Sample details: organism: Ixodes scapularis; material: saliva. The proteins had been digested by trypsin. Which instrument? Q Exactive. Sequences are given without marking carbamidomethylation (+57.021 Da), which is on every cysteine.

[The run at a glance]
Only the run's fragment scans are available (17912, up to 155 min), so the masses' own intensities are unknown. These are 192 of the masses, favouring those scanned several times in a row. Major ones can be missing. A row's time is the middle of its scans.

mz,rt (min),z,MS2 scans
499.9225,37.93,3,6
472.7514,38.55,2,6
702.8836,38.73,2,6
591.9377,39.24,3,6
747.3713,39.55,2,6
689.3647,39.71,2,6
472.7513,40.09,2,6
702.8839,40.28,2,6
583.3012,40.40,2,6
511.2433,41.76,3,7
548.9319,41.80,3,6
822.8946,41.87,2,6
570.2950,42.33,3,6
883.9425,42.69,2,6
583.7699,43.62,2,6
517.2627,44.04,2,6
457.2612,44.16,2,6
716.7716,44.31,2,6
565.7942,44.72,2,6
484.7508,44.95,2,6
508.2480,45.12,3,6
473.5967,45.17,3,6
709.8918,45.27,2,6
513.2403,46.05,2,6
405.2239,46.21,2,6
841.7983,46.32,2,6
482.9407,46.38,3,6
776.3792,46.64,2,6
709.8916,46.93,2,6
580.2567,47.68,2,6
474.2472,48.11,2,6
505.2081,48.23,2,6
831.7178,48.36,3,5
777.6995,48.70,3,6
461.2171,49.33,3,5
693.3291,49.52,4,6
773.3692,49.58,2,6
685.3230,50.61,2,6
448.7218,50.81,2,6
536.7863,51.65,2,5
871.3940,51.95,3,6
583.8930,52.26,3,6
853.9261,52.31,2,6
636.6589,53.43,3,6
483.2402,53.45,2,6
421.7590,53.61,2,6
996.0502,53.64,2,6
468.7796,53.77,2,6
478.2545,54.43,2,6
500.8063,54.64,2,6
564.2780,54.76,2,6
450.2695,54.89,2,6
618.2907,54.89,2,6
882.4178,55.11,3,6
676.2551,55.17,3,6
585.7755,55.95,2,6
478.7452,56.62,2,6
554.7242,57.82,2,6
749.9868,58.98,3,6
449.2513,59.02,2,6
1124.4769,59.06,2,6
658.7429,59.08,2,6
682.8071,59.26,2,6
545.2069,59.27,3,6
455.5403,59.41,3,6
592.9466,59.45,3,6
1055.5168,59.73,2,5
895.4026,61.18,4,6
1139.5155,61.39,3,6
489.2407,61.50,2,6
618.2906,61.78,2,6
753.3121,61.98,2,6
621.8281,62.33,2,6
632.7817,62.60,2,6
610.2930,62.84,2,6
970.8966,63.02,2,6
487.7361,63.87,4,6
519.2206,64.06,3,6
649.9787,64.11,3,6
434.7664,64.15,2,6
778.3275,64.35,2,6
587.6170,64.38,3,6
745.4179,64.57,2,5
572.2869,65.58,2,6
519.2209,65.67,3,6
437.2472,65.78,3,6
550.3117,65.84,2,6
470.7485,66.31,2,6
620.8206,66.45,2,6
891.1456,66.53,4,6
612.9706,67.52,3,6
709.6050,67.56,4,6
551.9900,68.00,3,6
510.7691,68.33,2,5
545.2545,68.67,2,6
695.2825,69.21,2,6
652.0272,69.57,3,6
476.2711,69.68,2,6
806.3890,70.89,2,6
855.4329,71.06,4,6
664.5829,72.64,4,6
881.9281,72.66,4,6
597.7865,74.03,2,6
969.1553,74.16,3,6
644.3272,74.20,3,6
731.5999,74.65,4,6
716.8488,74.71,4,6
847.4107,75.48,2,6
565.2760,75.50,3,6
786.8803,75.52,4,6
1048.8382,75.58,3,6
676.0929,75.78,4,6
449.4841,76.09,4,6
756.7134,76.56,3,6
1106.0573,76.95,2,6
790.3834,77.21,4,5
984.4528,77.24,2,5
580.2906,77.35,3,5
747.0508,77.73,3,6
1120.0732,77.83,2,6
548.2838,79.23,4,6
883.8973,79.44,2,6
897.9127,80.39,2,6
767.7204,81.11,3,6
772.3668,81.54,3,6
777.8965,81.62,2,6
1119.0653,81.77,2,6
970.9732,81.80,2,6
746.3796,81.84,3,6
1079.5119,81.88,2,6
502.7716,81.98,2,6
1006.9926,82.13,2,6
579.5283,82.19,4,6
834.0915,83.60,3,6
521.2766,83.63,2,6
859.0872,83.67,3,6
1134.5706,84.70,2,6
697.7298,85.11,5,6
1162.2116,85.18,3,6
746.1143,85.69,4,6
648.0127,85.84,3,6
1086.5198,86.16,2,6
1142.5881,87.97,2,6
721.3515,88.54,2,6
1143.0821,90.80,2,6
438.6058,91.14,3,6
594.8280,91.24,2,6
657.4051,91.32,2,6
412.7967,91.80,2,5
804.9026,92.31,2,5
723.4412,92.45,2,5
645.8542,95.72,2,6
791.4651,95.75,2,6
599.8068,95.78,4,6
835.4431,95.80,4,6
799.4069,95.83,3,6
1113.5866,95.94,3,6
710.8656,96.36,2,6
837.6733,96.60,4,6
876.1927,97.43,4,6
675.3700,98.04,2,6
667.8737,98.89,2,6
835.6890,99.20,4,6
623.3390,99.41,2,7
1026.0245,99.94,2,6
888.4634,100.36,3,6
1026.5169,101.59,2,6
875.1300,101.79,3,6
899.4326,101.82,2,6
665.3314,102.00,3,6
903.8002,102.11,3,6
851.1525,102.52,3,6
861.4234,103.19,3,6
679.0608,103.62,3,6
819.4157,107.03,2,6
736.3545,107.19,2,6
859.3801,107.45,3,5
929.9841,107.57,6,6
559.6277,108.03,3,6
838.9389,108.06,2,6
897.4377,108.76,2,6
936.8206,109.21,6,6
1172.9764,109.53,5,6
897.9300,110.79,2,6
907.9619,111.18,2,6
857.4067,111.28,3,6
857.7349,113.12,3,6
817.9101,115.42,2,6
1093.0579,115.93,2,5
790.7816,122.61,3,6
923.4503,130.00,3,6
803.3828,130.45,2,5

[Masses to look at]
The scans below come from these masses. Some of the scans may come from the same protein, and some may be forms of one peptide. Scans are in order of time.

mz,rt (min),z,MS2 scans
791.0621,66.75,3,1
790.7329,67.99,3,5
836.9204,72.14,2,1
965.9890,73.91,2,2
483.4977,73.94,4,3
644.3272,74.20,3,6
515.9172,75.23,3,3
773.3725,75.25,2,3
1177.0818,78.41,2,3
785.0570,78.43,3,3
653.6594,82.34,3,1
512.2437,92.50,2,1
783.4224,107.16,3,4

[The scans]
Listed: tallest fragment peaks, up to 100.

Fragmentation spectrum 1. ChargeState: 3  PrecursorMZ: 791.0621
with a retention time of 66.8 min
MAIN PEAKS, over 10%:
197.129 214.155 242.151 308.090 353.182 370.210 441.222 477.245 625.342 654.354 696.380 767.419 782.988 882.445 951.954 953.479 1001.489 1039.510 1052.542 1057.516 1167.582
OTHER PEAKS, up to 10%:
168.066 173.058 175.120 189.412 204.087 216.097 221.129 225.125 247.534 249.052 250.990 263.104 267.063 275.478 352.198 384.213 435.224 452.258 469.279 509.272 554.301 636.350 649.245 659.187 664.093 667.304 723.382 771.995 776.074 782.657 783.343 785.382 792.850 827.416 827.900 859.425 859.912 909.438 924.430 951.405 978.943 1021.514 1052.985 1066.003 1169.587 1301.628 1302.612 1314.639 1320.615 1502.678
Peak labels:
| m/z | ion |
|---|---|
| 353.18 | b3-NH3 |
| 767.42 | y7 |
| 696.38 | y6 |
| 441.22 | y3 |
| 214.16 | a2 |
| 242.15 | b2 |
| 625.34 | y5 |
| 1039.51 | b10-H2O |
| 370.21 | b3 |
| 654.35 | b6 |
| 175.12 | y1 |
| 469.28 | b4 |
| 384.21 | y7 2+ |
| 509.27 | b5-NH3 |
| 723.38 | b7-H2O |
| 636.35 | b6-H2O |
| 554.30 | y4 |
| 352.20 | b3-H2O |
| 225.13 | b2-NH3 |
Candidate peptides: {"QLQVGQSQSTFDVANAAAIHER with an M+1 precursor": 0.90}
Protein: Putative serine proteinase inhibitor (A0A4D5S348)

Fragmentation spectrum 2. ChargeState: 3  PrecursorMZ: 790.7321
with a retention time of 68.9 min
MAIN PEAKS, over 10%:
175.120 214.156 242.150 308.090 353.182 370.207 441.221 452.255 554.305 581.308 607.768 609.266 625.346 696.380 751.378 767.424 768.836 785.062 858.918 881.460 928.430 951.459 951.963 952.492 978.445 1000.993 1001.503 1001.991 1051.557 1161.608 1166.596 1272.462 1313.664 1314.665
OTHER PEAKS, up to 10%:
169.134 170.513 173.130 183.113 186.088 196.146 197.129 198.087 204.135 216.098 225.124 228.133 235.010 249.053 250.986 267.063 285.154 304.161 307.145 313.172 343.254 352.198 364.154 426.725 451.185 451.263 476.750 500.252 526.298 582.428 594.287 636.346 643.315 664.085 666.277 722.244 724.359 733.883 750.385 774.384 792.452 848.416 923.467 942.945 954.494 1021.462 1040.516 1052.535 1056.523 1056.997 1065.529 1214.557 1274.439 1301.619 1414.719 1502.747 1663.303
Peak labels:
| m/z | ion |
|---|---|
| 952.49 | y9 |
| 353.18 | b3-NH3 |
| 881.46 | y8 |
| 951.96 | y18 2+ 13C |
| 625.35 | y5 |
| 696.38 | y6 |
| 1166.60 | y11 |
| 441.22 | y3 |
| 767.42 | y7 |
| 951.46 | y18 2+ |
| 370.21 | b3 |
| 1051.56 | y10 |
| 1001.50 | y19 2+ 13C |
| 242.15 | b2 |
| 214.16 | a2 |
| 554.31 | y4 |
| 751.38 | y14 2+ |
| 858.92 | y16 2+ |
| 785.06 | precursor-NH3 3+ |
| 452.26 | b4-NH3 |
| 175.12 | y1 |
| 1000.99 | y19 2+ |
| 1314.67 | y12 13C |
| 1313.66 | y12 |
| 1301.62 | b12-H2O |
| 1056.52 | y20-NH3 2+ |
| 1414.72 | y13 |
| 225.12 | b2-NH3 |
| 942.95 | y18-NH3 2+ |
| 476.75 | y9 2+ |
| 216.10 | int QS |
| 526.30 | b5 |
| 451.19 | int STFD |
| 1040.52 | b10-NH3 |
| 352.20 | b3-H2O |
| 304.16 | y2 |
| 186.09 | int GQ |
| 636.35 | b6-H2O |
| 750.39 | y7-NH3 |
| 724.36 | b7-NH3 |
| 285.15 | int QVG |
| 451.26 | b4-H2O |
| 313.17 | y5 2+ |
| 198.09 | int QS-H2O |
| 228.13 | int QV |
Candidate peptides: {"QLQVGQSQSTFDVANAAAIHER": 0.99}
Protein: Putative serine proteinase inhibitor (A0A4D5S348)

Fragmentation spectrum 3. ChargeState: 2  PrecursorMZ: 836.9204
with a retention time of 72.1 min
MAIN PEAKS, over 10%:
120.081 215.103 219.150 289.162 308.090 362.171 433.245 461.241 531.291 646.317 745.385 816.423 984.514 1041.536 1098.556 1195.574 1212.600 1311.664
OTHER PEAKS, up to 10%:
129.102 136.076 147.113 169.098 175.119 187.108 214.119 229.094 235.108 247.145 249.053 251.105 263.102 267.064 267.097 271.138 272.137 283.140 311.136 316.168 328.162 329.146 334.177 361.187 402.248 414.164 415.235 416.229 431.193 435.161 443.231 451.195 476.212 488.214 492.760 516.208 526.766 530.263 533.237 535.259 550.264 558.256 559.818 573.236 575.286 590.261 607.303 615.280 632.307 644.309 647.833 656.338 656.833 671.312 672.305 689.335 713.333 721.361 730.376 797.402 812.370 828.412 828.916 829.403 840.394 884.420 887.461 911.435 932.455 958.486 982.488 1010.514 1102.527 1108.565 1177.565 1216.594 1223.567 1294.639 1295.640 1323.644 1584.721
Peak labels:
| m/z | ion |
|---|---|
| 1212.60 | y12 |
| 362.17 | b3 |
| 984.51 | y9 |
| 1098.56 | y11 |
| 120.08 | imm. F |
| 1041.54 | y10 |
| 745.39 | y6 |
| 646.32 | y5 |
| 816.42 | y7 |
| 215.10 | b2 |
| 531.29 | y4 |
| 1195.57 | y12-NH3 |
| 219.15 | int FV-CO |
| 1311.66 | y13 |
| 433.25 | a4 |
| 289.16 | y2 |
| 461.24 | b4 |
| 402.25 | y3 |
| 175.12 | y1 |
| 887.46 | y8 |
| 492.76 | y9 2+ |
| 247.15 | int FV |
| 672.31 | b7-NH3 |
| 263.10 | int DF |
| 575.29 | b5 |
| 615.28 | b6-NH3 |
| 334.18 | a3 |
| 361.19 | int FVN |
| 558.26 | b5-NH3 |
| 476.21 | int DFVN |
| 169.10 | int PA |
| 840.39 | b9-NH3 |
| 632.31 | b6 |
| 235.11 | int DF-CO |
| 187.11 | a2 |
| 828.92 | precursor-NH3 2+ 13C |
| 214.12 | int VN |
| 721.36 | y14-NH3 2+ |
| 1294.64 | y13-NH3 |
| 828.41 | precursor-NH3 2+ |
| 911.44 | b10-NH3 |
| 229.09 | int NGG |
| 671.31 | b7-H2O |
| 272.14 | y2-NH3 |
| 656.34 | y13 2+ |
| 328.16 | int VNGG |
| 443.23 | b4-H2O |
| 283.14 | int GGPA |
Candidate peptides: {"VDFVNGGPAAVDEINR": 0.99}
Protein: Putative serine proteinase inhibitor (A0A4D5S348)

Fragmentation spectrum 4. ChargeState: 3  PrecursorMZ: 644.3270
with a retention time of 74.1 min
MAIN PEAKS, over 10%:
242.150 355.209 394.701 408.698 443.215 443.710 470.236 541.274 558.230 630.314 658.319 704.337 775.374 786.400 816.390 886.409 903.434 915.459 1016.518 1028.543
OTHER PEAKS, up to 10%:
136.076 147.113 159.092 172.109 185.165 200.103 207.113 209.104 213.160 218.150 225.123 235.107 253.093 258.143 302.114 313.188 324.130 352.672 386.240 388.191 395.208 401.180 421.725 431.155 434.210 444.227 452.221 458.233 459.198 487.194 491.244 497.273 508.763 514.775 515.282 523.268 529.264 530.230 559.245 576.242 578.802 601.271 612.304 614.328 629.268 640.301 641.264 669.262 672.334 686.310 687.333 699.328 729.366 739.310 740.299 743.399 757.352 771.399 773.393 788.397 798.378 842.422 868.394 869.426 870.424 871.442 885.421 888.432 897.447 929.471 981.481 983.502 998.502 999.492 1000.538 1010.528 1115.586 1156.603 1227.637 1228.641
Peak labels:
| m/z | ion |
|---|---|
| 915.46 | b8 |
| 775.37 | y7 |
| 816.39 | b7 |
| 704.34 | y6 |
| 903.43 | y8 |
| 886.41 | y8-NH3 |
| 1016.52 | y9 |
| 1028.54 | b9 |
| 541.27 | y5 |
| 355.21 | y3 |
| 242.15 | int LQ |
| 443.71 | y8-NH3 2+ |
| 630.31 | b6 |
| 470.24 | y4 |
| 443.22 | y8-H2O 2+ |
| 408.70 | b7 2+ |
| 515.28 | b5 |
| 885.42 | y8-H2O |
| 159.09 | imm. W |
| 508.76 | y9 2+ |
| 136.08 | imm. Y |
| 788.40 | a7 |
| 897.45 | b8-H2O |
| 458.23 | b8 2+ |
| 209.10 | int HA |
| 452.22 | y8 2+ |
| 324.13 | int ADH |
| 352.67 | y6 2+ |
| 798.38 | b7-H2O |
| 514.78 | b9 2+ |
| 614.33 | b11 2+ |
| 431.16 | int EDW |
| 313.19 | int LQA |
| 218.15 | y2 |
| 388.19 | y7 2+ |
| 487.19 | int YADH |
| 207.11 | int AY-CO |
| 523.27 | y5-H2O |
| 578.80 | b10 2+ |
| 200.10 | int QA |
| 1156.60 | b10 |
| 147.11 | y1 |
| 1010.53 | b9-H2O |
| 497.27 | b5-H2O |
| 1228.64 | b11 13C |
| 172.11 | int QA-CO |
| 1227.64 | b11 |
| 1115.59 | y10 |
| 999.49 | y9-NH3 |
| 258.14 | b3 |
| 386.24 | b4 |
| 253.09 | int DH |
| 998.50 | y9-H2O |
| 235.11 | int AY |
| 612.30 | b6-H2O |
| 401.18 | int DWV |
| 302.11 | int DW |
| 213.16 | int VL |
| 185.17 | int VL-CO |
Candidate peptides: {"SGLKEDWVLQAYADHAK": 0.99}
Protein: Putative serine proteinase inhibitor (A0A4D5S348)

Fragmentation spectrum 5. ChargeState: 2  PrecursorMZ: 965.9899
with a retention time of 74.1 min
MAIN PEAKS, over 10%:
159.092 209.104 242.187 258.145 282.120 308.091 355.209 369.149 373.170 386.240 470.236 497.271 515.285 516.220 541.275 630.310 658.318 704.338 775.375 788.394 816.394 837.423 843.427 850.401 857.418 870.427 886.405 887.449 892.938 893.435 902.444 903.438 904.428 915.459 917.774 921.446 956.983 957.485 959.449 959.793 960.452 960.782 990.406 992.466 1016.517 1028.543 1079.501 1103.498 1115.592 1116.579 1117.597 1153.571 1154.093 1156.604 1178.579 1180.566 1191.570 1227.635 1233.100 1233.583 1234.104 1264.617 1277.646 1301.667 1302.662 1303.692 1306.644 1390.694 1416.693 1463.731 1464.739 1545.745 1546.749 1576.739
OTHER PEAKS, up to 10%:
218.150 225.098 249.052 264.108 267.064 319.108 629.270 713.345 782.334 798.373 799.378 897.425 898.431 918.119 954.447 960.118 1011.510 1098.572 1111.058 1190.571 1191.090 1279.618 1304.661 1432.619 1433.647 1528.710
Same neutral mass as scan 4, in a different charge state and at about the same time. Shared peaks include that scan's y3, y4, y5, y6, y7, y8, y9 and y10.
Peak labels:
| m/z | ion |
|---|---|
| 1016.52 | y9 |
| 1416.69 | y12 |
| 957.49 | precursor-H2O 2+ 13C |
| 1546.75 | y13 13C |
| 630.31 | b6 |
| 355.21 | y3 |
| 1545.75 | y13 |
| 775.38 | y7 |
| 1115.59 | y10 |
| 903.44 | y8 |
| 915.46 | b8 |
| 515.29 | b5 |
| 1302.66 | y11 13C |
| 1301.67 | y11 |
| 704.34 | y6 |
| 816.39 | b7 |
| 956.98 | precursor-H2O 2+ |
| 541.28 | y5 |
| 1028.54 | b9 |
| 893.44 | b16 2+ 13C |
| 837.42 | y14 2+ |
| 470.24 | y4 |
| 886.41 | y8-NH3 |
| 209.10 | int HA |
| 1156.60 | b10 |
| 159.09 | imm. W |
| 892.94 | b16 2+ |
| 788.39 | a7 |
| 497.27 | b5-H2O |
| 242.19 | int LK |
| 386.24 | b4 |
| 1227.64 | b11 |
| 857.42 | b15 2+ |
| 258.15 | b3 |
| 373.17 | int KED |
| 1390.69 | b12 |
| 898.43 | b8-NH3 |
| 218.15 | y2 |
| 798.37 | b7-H2O |
| 1528.71 | y13-NH3 |
| 1011.51 | b9-NH3 |
Candidate peptides: {"SGLKEDWVLQAYADHAK": 0.99}
Protein: Putative serine proteinase inhibitor (A0A4D5S348)

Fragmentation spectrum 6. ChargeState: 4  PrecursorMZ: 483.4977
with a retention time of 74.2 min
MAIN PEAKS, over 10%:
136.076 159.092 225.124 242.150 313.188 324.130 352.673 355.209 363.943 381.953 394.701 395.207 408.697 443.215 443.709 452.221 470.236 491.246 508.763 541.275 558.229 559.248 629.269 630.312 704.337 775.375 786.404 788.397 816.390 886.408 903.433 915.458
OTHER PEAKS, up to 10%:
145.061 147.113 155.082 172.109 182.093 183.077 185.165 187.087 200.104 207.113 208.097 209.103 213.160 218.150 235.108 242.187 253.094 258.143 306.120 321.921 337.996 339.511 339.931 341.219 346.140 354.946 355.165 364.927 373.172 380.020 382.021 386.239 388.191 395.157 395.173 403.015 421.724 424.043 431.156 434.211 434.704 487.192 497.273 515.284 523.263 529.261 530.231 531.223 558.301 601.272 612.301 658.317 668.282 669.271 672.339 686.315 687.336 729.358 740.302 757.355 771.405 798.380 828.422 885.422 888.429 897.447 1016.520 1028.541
The same neutral mass as scan 4, in a different charge state and at about the same time. Shared peaks include that scan's y6, y6 2+, y7, y7 2+, y8, y8 2+, y9 and y9 2+.
Peak labels:
| m/z | ion |
|---|---|
| 775.38 | y7 |
| 816.39 | b7 |
| 443.71 | y8-NH3 2+ |
| 704.34 | y6 |
| 541.28 | y5 |
| 136.08 | imm. Y |
| 630.31 | b6 |
| 915.46 | b8 |
| 159.09 | imm. W |
| 443.22 | y8-H2O 2+ |
| 242.15 | int LQ |
| 355.21 | y3 |
| 886.41 | y8-NH3 |
| 508.76 | y9 2+ |
| 470.24 | y4 |
| 903.43 | y8 |
| 352.67 | y6 2+ |
| 559.25 | int KEDW |
| 788.40 | a7 |
| 452.22 | y8 2+ |
| 408.70 | b7 2+ |
| 313.19 | int LQA |
| 324.13 | int ADH |
| 185.17 | int VL-CO |
| 207.11 | int AY-CO |
| 218.15 | y2 |
| 209.10 | int HA |
| 388.19 | y7 2+ |
| 515.28 | b5 |
| 798.38 | b7-H2O |
| 431.16 | int EDW |
| 145.06 | b2 |
| 147.11 | y1 |
| 253.09 | int DH |
| 172.11 | int QA-CO |
| 523.26 | y5-H2O |
| 200.10 | int QA |
| 612.30 | b6-H2O |
| 1016.52 | y9 |
| 213.16 | int VL |
| 339.51 | y9 3+ |
| 1028.54 | b9 |
| 687.34 | b12-NH3 2+ |
| 235.11 | int AY |
| 897.45 | b8-H2O |
| 497.27 | b5-H2O |
| 885.42 | y8-H2O |
| 373.17 | int KED |
| 242.19 | int LK |
| 258.14 | b3 |
| 341.22 | int VLQ |
| 386.24 | b4 |
| 558.30 | y10 2+ |
| 487.19 | int YADH |
Candidate peptides: {"SGLKEDWVLQAYADHAK": 0.99}
Protein: Putative serine proteinase inhibitor (A0A4D5S348)

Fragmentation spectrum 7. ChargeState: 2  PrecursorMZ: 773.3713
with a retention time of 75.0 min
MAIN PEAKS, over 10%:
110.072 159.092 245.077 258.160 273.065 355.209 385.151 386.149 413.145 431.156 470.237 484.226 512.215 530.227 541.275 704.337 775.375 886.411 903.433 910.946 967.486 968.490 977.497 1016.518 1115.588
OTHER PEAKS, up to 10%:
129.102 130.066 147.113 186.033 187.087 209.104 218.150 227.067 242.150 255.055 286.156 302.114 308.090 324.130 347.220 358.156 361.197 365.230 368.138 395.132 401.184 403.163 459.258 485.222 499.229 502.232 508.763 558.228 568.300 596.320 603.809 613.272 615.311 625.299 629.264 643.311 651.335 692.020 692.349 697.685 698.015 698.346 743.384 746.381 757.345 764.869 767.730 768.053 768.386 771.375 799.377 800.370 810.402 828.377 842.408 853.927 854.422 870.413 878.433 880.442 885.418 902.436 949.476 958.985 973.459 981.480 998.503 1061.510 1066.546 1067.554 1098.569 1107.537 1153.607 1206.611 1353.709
Relative to scan 4, this peptide measures about 385.23 Da lighter. Recurring here: scan 4's y4, y5, y6, y7, y8, y9, y9 2+ and y10. Shifted by that mass: that scan's b6 to 245.08 (b2 here), b7 to 431.16 (b3 here), b8 to 530.23 (b4 here), b9 to 643.31 (b5 here), b10 to 771.38 (b6 here).
Peak labels:
| m/z | ion |
|---|---|
| 1016.52 | y9 |
| 159.09 | imm. W |
| 431.16 | b3 |
| 775.38 | y7 |
| 903.43 | y8 |
| 886.41 | y8-NH3 |
| 704.34 | y6 |
| 530.23 | b4 |
| 1115.59 | y10 |
| 413.15 | b3-H2O |
| 355.21 | y3 |
| 541.28 | y5 |
| 512.22 | b4-H2O |
| 245.08 | b2 |
| 258.16 | int WV-CO |
| 470.24 | y4 |
| 110.07 | imm. H |
| 643.31 | b5 |
| 286.16 | int WV |
| 502.23 | a4 |
| 885.42 | y8-H2O |
| 998.50 | y9-H2O |
| 129.10 | y1-H2O |
| 401.18 | int DWV |
| 615.31 | a5 |
| 302.11 | int DW |
| 771.38 | b6 |
| 651.34 | y11 2+ |
| 625.30 | b5-H2O |
| 508.76 | y9 2+ |
| 218.15 | y2 |
| 842.41 | b7 |
| 324.13 | int ADH |
| 147.11 | y1 |
| 242.15 | int LQ |
| 227.07 | b2-H2O |
| 209.10 | int HA |
| 1098.57 | y10-NH3 |
| 403.16 | a3 |
Candidate peptides: {"EDWVLQAYADHAK": 0.99}
Protein: Putative serine proteinase inhibitor (A0A4D5S348)

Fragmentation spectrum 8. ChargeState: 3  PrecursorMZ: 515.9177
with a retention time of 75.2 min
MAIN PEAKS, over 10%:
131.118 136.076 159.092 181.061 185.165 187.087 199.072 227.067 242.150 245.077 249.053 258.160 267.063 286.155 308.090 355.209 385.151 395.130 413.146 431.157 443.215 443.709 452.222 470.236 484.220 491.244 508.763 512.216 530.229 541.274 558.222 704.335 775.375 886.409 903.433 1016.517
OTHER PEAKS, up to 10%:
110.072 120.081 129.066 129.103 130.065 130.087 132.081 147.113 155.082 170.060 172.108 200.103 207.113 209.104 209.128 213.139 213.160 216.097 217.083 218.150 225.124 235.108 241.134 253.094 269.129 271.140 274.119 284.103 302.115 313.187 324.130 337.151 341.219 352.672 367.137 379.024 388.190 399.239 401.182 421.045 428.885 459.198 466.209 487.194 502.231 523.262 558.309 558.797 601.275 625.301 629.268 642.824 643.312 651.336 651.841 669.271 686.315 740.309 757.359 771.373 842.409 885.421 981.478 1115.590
The same neutral mass as scan 7, in a different charge state and at about the same time. The peaks in common include that scan's y5, y6, y7, y8, y9, y9 2+, y10 and y11 2+.
Peak labels:
| m/z | ion |
|---|---|
| 775.38 | y7 |
| 159.09 | imm. W |
| 704.34 | y6 |
| 541.27 | y5 |
| 443.71 | y8-NH3 2+ |
| 413.15 | b3-H2O |
| 136.08 | imm. Y |
| 242.15 | int LQ |
| 903.43 | y8 |
| 886.41 | y8-NH3 |
| 443.22 | y8-H2O 2+ |
| 258.16 | int WV-CO |
| 355.21 | y3 |
| 1016.52 | y9 |
| 431.16 | b3 |
| 508.76 | y9 2+ |
| 530.23 | b4 |
| 470.24 | y4 |
| 227.07 | b2-H2O |
| 512.22 | b4-H2O |
| 185.17 | int VL-CO |
| 286.16 | int WV |
| 452.22 | y8 2+ |
| 245.08 | b2 |
| 302.12 | int DW |
| 352.67 | y6 2+ |
| 217.08 | a2 |
| 313.19 | int LQA |
| 213.16 | int VL |
| 643.31 | b5 |
| 110.07 | imm. H |
| 324.13 | int ADH |
| 207.11 | int AY-CO |
| 218.15 | y2 |
| 388.19 | y7 2+ |
| 147.11 | y1 |
| 401.18 | int DWV |
| 523.26 | y5-H2O |
| 757.36 | y7-H2O |
| 341.22 | int VLQ |
| 209.10 | int HA |
| 274.12 | int DW-CO |
| 885.42 | y8-H2O |
| 129.10 | y1-H2O |
| 253.09 | int DH |
| 651.84 | y11 2+ 13C |
| 771.37 | b6 |
| 235.11 | int AY |
| 200.10 | int QA |
| 1115.59 | y10 |
| 271.14 | y5 2+ |
| 172.11 | int QA-CO |
| 502.23 | a4 |
| 651.34 | y11 2+ |
| 130.09 | y1-NH3 |
| 487.19 | int YADH |
| 399.24 | int WVL |
| 625.30 | b5-H2O |
| 642.82 | y11-NH3 2+ |
| 842.41 | b7 |
Candidate peptides: {"EDWVLQAYADHAK": 0.99}
Protein: Putative serine proteinase inhibitor (A0A4D5S348)

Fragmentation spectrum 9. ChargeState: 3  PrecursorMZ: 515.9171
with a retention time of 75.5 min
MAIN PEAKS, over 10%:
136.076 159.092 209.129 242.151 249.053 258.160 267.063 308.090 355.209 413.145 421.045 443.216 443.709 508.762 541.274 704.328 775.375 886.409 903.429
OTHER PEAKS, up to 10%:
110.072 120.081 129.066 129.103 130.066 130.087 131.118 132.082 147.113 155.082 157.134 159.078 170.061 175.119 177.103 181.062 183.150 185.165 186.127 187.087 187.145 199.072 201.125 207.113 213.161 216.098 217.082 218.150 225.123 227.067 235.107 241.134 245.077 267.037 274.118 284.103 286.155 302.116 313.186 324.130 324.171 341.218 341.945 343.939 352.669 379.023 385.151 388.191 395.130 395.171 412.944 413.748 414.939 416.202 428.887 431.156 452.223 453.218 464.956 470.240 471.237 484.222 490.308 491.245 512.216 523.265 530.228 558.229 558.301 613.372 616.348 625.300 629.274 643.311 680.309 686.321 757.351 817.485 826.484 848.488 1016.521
Same neutral mass as scan 7, in a different charge state. Shared peaks include that scan's y2, y3, y4, y5, y7, y8, y9 and y9 2+.
Peak labels:
| m/z | ion |
|---|---|
| 775.38 | y7 |
| 159.09 | imm. W |
| 541.27 | y5 |
| 136.08 | imm. Y |
| 443.71 | y8-NH3 2+ |
| 413.15 | b3-H2O |
| 443.22 | y8-H2O 2+ |
| 508.76 | y9 2+ |
| 242.15 | int LQ |
| 886.41 | y8-NH3 |
| 903.43 | y8 |
| 355.21 | y3 |
| 258.16 | int WV-CO |
| 110.07 | imm. H |
| 1016.52 | y9 |
| 470.24 | y4 |
| 431.16 | b3 |
| 530.23 | b4 |
| 512.22 | b4-H2O |
| 452.22 | y8 2+ |
| 185.17 | int VL-CO |
| 227.07 | b2-H2O |
| 147.11 | y1 |
| 302.12 | int DW |
| 217.08 | a2 |
| 558.30 | y10 2+ |
| 129.10 | y1-H2O |
| 286.16 | int WV |
| 245.08 | b2 |
| 213.16 | int VL |
| 207.11 | int AY-CO |
| 352.67 | y6 2+ |
| 643.31 | b5 |
| 324.13 | int ADH |
| 388.19 | y7 2+ |
| 130.09 | y1-NH3 |
| 218.15 | y2 |
| 625.30 | b5-H2O |
| 523.27 | y5-H2O |
| 313.19 | int LQA |
| 341.22 | int VLQ |
| 395.17 | int ADHA |
| 686.32 | y6-H2O |
| 274.12 | int DW-CO |
| 235.11 | int AY |
| 201.13 | y2-NH3 |
Candidate peptides: {"EDWVLQAYADHAK": 0.99}
Protein: Putative serine proteinase inhibitor (A0A4D5S348)

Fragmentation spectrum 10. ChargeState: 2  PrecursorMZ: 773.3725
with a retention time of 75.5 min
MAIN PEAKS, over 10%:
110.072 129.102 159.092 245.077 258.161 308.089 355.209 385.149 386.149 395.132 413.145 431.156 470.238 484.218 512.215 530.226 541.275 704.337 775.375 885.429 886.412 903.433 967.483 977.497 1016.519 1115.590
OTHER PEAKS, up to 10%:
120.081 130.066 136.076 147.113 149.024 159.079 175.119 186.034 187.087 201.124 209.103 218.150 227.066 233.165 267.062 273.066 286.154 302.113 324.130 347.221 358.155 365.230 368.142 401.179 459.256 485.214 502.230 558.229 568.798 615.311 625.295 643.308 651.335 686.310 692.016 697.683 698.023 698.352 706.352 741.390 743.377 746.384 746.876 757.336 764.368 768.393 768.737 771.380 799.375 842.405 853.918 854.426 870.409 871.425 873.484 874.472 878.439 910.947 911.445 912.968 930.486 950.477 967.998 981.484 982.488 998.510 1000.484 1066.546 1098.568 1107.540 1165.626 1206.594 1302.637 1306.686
The same neutral mass as scan 8, at another charge and at about the same time. The peaks in common include that scan's y4, y5, y6, y7, y8, y9, y10 and y11 2+.
Peak labels:
| m/z | ion |
|---|---|
| 1016.52 | y9 |
| 159.09 | imm. W |
| 431.16 | b3 |
| 775.38 | y7 |
| 903.43 | y8 |
| 886.41 | y8-NH3 |
| 530.23 | b4 |
| 1115.59 | y10 |
| 704.34 | y6 |
| 413.15 | b3-H2O |
| 355.21 | y3 |
| 541.28 | y5 |
| 245.08 | b2 |
| 512.22 | b4-H2O |
| 110.07 | imm. H |
| 885.43 | y8-H2O |
| 258.16 | int WV-CO |
| 129.10 | y1-H2O |
| 470.24 | y4 |
| 643.31 | b5 |
| 286.15 | int WV |
| 842.41 | b7 |
| 302.11 | int DW |
| 147.11 | y1 |
| 502.23 | a4 |
| 764.37 | precursor-H2O 2+ |
| 136.08 | imm. Y |
| 651.34 | y11 2+ |
| 218.15 | y2 |
| 615.31 | a5 |
| 998.51 | y9-H2O |
| 209.10 | int HA |
| 1098.57 | y10-NH3 |
| 201.12 | y2-NH3 |
| 227.07 | b2-H2O |
| 324.13 | int ADH |
| 625.30 | b5-H2O |
Candidate peptides: {"EDWVLQAYADHAK": 0.99}
Protein: Putative serine proteinase inhibitor (A0A4D5S348)

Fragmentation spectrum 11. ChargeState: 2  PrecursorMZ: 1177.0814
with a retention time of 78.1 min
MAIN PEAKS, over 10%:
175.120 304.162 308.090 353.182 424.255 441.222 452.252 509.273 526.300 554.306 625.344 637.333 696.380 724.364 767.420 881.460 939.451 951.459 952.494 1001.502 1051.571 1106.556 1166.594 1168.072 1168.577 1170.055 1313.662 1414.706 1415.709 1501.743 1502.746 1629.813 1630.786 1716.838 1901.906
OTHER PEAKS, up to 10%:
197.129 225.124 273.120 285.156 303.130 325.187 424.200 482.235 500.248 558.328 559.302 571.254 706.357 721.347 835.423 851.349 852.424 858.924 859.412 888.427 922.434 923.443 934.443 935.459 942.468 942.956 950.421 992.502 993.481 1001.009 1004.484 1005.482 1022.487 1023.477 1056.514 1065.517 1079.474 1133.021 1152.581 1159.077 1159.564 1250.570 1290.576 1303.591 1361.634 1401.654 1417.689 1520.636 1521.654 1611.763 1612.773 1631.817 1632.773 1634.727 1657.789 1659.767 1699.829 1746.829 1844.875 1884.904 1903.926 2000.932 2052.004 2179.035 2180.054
Relative to scan 2, the neutral mass is about 17.03 Da lighter. Recurring here: that scan's y8, y9, y10, y11, y12, y13, y16 2+ and y18 2+. Moved by the same mass: scan 2's b2 to 225.12, b3 to 353.18, b5 to 509.27.
Peak labels:
| m/z | ion |
|---|---|
| 353.18 | b3 |
| 952.49 | y9 |
| 441.22 | y3 |
| 1168.58 | precursor-NH3 2+ |
| 1051.57 | y10 |
| 1502.75 | y14 13C |
| 452.25 | b4 |
| 1501.74 | y14 |
| 1716.84 | y16 |
| 554.31 | y4 |
| 881.46 | y8 |
| 625.34 | y5 |
| 696.38 | y6 |
| 509.27 | b5 |
| 1313.66 | y12 |
| 1166.59 | y11 |
| 1415.71 | y13 13C |
| 724.36 | b7 |
| 1414.71 | y13 |
| 767.42 | y7 |
| 1901.91 | y18 |
| 304.16 | y2 |
| 951.46 | y18 2+ |
| 637.33 | b6 |
| 424.26 | a4 |
| 175.12 | y1 |
| 1629.81 | y15 |
| 1168.07 | precursor-H2O 2+ |
| 939.45 | b9 |
| 706.36 | b7-H2O |
| 1657.79 | b16 |
| 1022.49 | b10-H2O |
| 1612.77 | y15-NH3 |
| 285.16 | int QVG |
| 858.92 | y16 2+ |
| 942.96 | y18-NH3 2+ |
| 1401.65 | b13 |
| 1056.51 | y20-NH3 2+ |
| 2180.05 | b21 13C |
| 325.19 | a3 |
| 2179.04 | b21 |
| 1884.90 | y18-NH3 |
| 225.12 | b2 |
| 922.43 | b9-NH3 |
| 1844.88 | y17 |
| 852.42 | b8 |
| 424.20 | y3-NH3 |
| 303.13 | int SQS |
| 197.13 | a2 |
| 1023.48 | b10-NH3 |
| 273.12 | int GQS |
Candidate peptides: {"(-17.03)-QLQVGQSQSTFDVANAAAIHER": 0.99}
Protein: Putative serine proteinase inhibitor (A0A4D5S348)

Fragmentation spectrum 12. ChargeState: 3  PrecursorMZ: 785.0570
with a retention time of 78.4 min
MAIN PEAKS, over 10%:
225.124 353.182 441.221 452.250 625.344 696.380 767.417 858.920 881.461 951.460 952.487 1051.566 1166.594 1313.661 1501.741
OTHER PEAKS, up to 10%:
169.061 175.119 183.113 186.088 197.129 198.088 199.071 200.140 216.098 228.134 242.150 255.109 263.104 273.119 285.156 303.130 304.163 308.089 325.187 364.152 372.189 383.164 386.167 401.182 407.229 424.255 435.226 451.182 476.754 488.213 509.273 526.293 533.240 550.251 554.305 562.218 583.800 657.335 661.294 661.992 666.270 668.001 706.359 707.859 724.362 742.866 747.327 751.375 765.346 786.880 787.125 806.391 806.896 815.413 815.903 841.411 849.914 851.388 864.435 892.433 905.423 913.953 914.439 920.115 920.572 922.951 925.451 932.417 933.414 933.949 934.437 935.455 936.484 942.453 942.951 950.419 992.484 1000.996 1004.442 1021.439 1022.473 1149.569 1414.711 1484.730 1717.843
Same neutral mass as scan 11, at another charge and at about the same time. The peaks in common include that scan's y8, y10, y11, y12, y13, y14, y16 2+ and y18 2+.
Peak labels:
| m/z | ion |
|---|---|
| 353.18 | b3 |
| 951.46 | y18 2+ |
| 881.46 | y8 |
| 441.22 | y3 |
| 858.92 | y16 2+ |
| 1166.59 | y11 |
| 696.38 | y6 |
| 452.25 | b4 |
| 1051.57 | y10 |
| 1313.66 | y12 |
| 625.34 | y5 |
| 767.42 | y7 |
| 225.12 | b2 |
| 1501.74 | y14 |
| 424.26 | a4 |
| 554.31 | y4 |
| 197.13 | a2 |
| 942.95 | y18-NH3 2+ |
| 1414.71 | y13 |
| 509.27 | b5 |
| 751.38 | y14 2+ |
| 325.19 | a3 |
| 1001.00 | y19 2+ |
| 216.10 | int QS |
| 914.44 | y17-NH3 2+ |
| 242.15 | int LQ |
| 186.09 | int GQ |
| 304.16 | y2 |
| 285.16 | int QVG |
| 175.12 | y1 |
| 942.45 | y18-H2O 2+ |
| 806.90 | y15-NH3 2+ |
| 922.95 | y17 2+ |
| 451.18 | int STFD |
| 849.91 | y16-H2O 2+ |
| 707.86 | y13 2+ |
| 806.39 | y15-H2O 2+ |
| 992.48 | y19-NH3 2+ |
| 724.36 | b7 |
| 273.12 | int GQS |
| 657.34 | y12 2+ |
| 200.14 | int QV-CO |
| 303.13 | int SQS |
| 476.75 | y9 2+ |
| 742.87 | y14-NH3 2+ |
| 364.15 | int TFD |
| 864.44 | y8-NH3 |
| 1149.57 | y11-NH3 |
| 583.80 | y11 2+ |
| 263.10 | int FD |
| 228.13 | int QV |
| 198.09 | int QS-H2O |
| 435.23 | b4-NH3 |
| 372.19 | int VGQS |
| 706.36 | b7-H2O |
| 255.11 | int GQS-H2O |
Candidate peptides: {"(-17.03)-QLQVGQSQSTFDVANAAAIHER": 0.99}
Protein: Putative serine proteinase inhibitor (A0A4D5S348)

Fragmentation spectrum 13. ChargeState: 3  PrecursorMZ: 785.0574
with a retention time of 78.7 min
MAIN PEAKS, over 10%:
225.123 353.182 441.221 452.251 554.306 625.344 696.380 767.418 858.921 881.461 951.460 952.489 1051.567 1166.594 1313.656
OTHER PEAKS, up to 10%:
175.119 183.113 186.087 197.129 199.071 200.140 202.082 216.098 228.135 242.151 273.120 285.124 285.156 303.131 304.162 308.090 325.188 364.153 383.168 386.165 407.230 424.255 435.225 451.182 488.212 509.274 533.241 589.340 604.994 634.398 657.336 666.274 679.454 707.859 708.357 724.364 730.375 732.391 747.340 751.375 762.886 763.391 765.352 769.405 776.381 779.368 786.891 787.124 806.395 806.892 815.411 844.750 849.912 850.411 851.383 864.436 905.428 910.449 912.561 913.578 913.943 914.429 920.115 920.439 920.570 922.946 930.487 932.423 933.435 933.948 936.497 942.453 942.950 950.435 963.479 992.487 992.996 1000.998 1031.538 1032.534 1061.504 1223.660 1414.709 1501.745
The same precursor as scan 12 and at about the same time. Shared peaks include that scan's y13, y13 2+, y14, y14 2+, y16 2+, y17 2+, y18 2+ and y19 2+.
Peak labels:
| m/z | ion |
|---|---|
| 353.18 | b3 |
| 951.46 | y18 2+ |
| 441.22 | y3 |
| 881.46 | y8 |
| 1166.59 | y11 |
| 858.92 | y16 2+ |
| 696.38 | y6 |
| 625.34 | y5 |
| 1313.66 | y12 |
| 1051.57 | y10 |
| 452.25 | b4 |
| 767.42 | y7 |
| 554.31 | y4 |
| 225.12 | b2 |
| 1501.75 | y14 |
| 424.26 | a4 |
| 751.38 | y14 2+ |
| 942.95 | y18-NH3 2+ |
| 1001.00 | y19 2+ |
| 509.27 | b5 |
| 197.13 | a2 |
| 1414.71 | y13 |
| 325.19 | a3 |
| 242.15 | int LQ |
| 216.10 | int QS |
| 914.43 | y17-NH3 2+ |
| 186.09 | int GQ |
| 285.16 | int QVG |
| 200.14 | int QV-CO |
| 175.12 | y1 |
| 304.16 | y2 |
| 806.89 | y15-NH3 2+ |
| 850.41 | y16-NH3 2+ |
| 922.95 | y17 2+ |
| 815.41 | y15 2+ |
| 849.91 | y16-H2O 2+ |
| 708.36 | y13 2+ 13C |
| 707.86 | y13 2+ |
| 451.18 | int STFD |
| 228.14 | int QV |
| 657.34 | y12 2+ |
| 273.12 | int GQS |
| 806.40 | y15-H2O 2+ |
| 942.45 | y18-H2O 2+ |
| 724.36 | b7 |
| 913.94 | y17-H2O 2+ |
| 993.00 | y19-NH3 2+ 13C |
| 864.44 | y8-NH3 |
| 303.13 | int SQS |
| 992.49 | y19-NH3 2+ |
| 435.23 | b4-NH3 |
| 364.15 | int TFD |
Candidate peptides: {"(-17.03)-QLQVGQSQSTFDVANAAAIHER": 0.99}
Protein: Putative serine proteinase inhibitor (A0A4D5S348)

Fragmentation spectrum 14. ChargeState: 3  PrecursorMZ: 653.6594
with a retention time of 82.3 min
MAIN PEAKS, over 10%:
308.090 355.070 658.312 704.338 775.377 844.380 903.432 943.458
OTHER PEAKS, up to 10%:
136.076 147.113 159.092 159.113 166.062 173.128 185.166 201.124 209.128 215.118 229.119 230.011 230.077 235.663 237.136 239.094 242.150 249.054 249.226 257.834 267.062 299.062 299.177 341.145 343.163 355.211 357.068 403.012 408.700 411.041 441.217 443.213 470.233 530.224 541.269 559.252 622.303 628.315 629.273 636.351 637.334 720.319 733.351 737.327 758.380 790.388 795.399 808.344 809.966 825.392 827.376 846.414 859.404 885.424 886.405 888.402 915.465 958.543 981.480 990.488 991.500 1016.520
Relative to scan 5, the neutral mass is about 27.99 Da heavier. Recurring here: scan 5's y3, y4, y5, y6, y7, y8 and y9. Shifted by that mass: that scan's b6 to 658.31, b7 to 844.38, b8 to 943.46.
Peak labels:
| m/z | ion |
|---|---|
| 775.38 | y7 |
| 903.43 | y8 |
| 704.34 | y6 |
| 943.46 | b8 |
| 844.38 | b7 |
| 658.31 | b6 |
| 886.41 | y8-NH3 |
| 136.08 | imm. Y |
| 1016.52 | y9 |
| 201.12 | y2-NH3 |
| 885.42 | y8-H2O |
| 443.21 | y8-H2O 2+ |
| 541.27 | y5 |
| 559.25 | int KEDW |
| 355.21 | y3 |
| 470.23 | y4 |
| 915.47 | a8 |
| 147.11 | y1 |
| 159.09 | imm. W |
| 530.22 | int EDWV |
| 628.32 | b11 2+ |
Candidate peptides: {"(+27.99)-SGLKEDWVLQAYADHAK": 0.80}
Protein: Putative serine proteinase inhibitor (A0A4D5S348), if the peptide is right

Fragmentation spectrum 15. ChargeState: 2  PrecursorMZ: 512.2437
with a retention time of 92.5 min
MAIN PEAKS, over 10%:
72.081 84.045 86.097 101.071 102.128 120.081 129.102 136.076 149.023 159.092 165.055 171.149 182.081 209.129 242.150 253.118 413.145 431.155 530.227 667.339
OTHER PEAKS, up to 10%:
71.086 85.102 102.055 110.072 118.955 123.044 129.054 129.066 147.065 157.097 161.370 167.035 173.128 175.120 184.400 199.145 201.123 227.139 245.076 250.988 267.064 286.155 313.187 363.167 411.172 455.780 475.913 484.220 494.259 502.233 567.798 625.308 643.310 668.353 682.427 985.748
Against scan 7, the neutral mass is about 522.26 Da lighter. The peaks in common include scan 7's b2, b3, b4 and b5. Shifted by that mass: that scan's y6 to 182.08 (y1 here), y7 to 253.12 (y2 here), y9 to 494.26 (y4 here).
Peak labels:
| m/z | ion |
|---|---|
| 182.08 | y1 |
| 86.10 | imm. L/I |
| 136.08 | imm. Y |
| 72.08 | imm. V |
| 253.12 | y2 |
| 159.09 | imm. W |
| 431.16 | b3 |
| 101.07 | imm. Q |
| 530.23 | b4 |
| 413.15 | b3-H2O |
| 84.05 | imm. E-H2O |
| 242.15 | int LQ |
| 363.17 | y3-H2O |
| 643.31 | b5 |
| 502.23 | a4 |
| 102.06 | a1 |
| 286.16 | int WV |
| 245.08 | b2 |
| 494.26 | y4 |
| 313.19 | int LQA |
Candidate peptides: {"EDWVLQAY": 0.99}
Protein: Putative serine proteinase inhibitor (A0A4D5S348)

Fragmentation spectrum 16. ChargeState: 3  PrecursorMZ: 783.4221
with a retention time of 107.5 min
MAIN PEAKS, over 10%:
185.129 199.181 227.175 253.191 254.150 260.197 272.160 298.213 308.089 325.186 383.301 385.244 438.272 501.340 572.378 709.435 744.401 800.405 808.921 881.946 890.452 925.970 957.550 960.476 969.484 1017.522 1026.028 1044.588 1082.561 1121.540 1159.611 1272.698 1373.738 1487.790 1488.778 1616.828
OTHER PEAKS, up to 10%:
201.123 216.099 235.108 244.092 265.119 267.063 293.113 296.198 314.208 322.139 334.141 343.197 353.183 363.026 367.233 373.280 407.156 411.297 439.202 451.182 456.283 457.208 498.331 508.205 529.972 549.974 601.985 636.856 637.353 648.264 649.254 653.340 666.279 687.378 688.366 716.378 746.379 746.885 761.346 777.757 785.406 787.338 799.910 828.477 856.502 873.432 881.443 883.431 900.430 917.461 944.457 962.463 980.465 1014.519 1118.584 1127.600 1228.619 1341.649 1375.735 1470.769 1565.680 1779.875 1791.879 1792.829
Peak labels:
| m/z | ion |
|---|---|
| 185.13 | b2 |
| 298.21 | b3 |
| 969.48 | y17 2+ |
| 1159.61 | y10 |
| 890.45 | y15 2+ |
| 925.97 | y16 2+ |
| 1026.03 | y18 2+ |
| 1044.59 | y9 |
| 1272.70 | y11 |
| 199.18 | int LL-CO |
| 709.44 | y6 |
| 808.92 | y14 2+ |
| 572.38 | y5 |
| 1373.74 | y12 |
| 744.40 | y13 2+ |
| 1487.79 | y13 |
| 957.55 | y8 |
| 227.18 | int LL |
| 383.30 | a4 |
| 960.48 | y17-H2O 2+ |
| 260.20 | y2 |
| 800.41 | y14-NH3 2+ |
| 1082.56 | y19 2+ |
| 1616.83 | y14 |
| 881.95 | y15-NH3 2+ |
| 1017.52 | y18-NH3 2+ |
| 385.24 | int ALLS |
| 272.16 | int LSA |
| 254.15 | int LSA-H2O |
| 501.34 | y4 |
| 373.28 | y3 |
| 799.91 | y14-H2O 2+ |
| 293.11 | int YE |
| 856.50 | y7 |
| 201.12 | int LS |
| 917.46 | y16-NH3 2+ |
| 322.14 | int SAY |
| 411.30 | b4 |
| 451.18 | int SAYE |
| 687.38 | y12 2+ |
| 777.76 | precursor-NH3 3+ |
| 881.44 | y15-H2O 2+ |
| 216.10 | int NT |
| 314.21 | int LLS |
| 407.16 | int YEN |
| 235.11 | int AY |
| 296.20 | int LLS-H2O |
| 244.09 | int EN |
| 508.21 | int YENT |
| 637.35 | y11 2+ 13C |
| 265.12 | int YE-CO |
| 636.86 | y11 2+ |
| 498.33 | b5 |
| 1470.77 | y13-NH3 |
| 1779.88 | y15 |
Candidate peptides: {"LALLSAYENTLDSTFHAQLLK": 0.99}
Protein: Putative serine proteinase inhibitor (A0A4D5S348)

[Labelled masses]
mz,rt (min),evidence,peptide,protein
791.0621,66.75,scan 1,QLQVGQSQSTFDVANAAAIHER with an M+1 precursor,Putative serine proteinase inhibitor (A0A4D5S348)
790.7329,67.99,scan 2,QLQVGQSQSTFDVANAAAIHER,Putative serine proteinase inhibitor (A0A4D5S348)
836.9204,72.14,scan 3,VDFVNGGPAAVDEINR,Putative serine proteinase inhibitor (A0A4D5S348)
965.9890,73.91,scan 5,SGLKEDWVLQAYADHAK,Putative serine proteinase inhibitor (A0A4D5S348)
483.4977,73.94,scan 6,SGLKEDWVLQAYADHAK,Putative serine proteinase inhibitor (A0A4D5S348)
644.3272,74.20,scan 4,SGLKEDWVLQAYADHAK,Putative serine proteinase inhibitor (A0A4D5S348)
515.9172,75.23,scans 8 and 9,EDWVLQAYADHAK,Putative serine proteinase inhibitor (A0A4D5S348)
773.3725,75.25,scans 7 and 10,EDWVLQAYADHAK,Putative serine proteinase inhibitor (A0A4D5S348)
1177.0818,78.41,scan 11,(-17.03)-QLQVGQSQSTFDVANAAAIHER,Putative serine proteinase inhibitor (A0A4D5S348)
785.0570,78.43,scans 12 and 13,(-17.03)-QLQVGQSQSTFDVANAAAIHER,Putative serine proteinase inhibitor (A0A4D5S348)
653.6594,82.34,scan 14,(+27.99)-SGLKEDWVLQAYADHAK (uncertain),"Putative serine proteinase inhibitor (A0A4D5S348), if the peptide is right"
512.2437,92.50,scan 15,EDWVLQAY,Putative serine proteinase inhibitor (A0A4D5S348)
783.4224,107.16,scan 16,LALLSAYENTLDSTFHAQLLK,Putative serine proteinase inhibitor (A0A4D5S348)

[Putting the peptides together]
- Scans 1, 2, 3, 4, 5, 6, 7, 8, 9, 10, 11, 12, 13, 15 and 16: 6 peptides of Putative serine proteinase inhibitor (A0A4D5S348). These scans cover residues 89-164 of its 407 residues. Scan 14 may belong here too.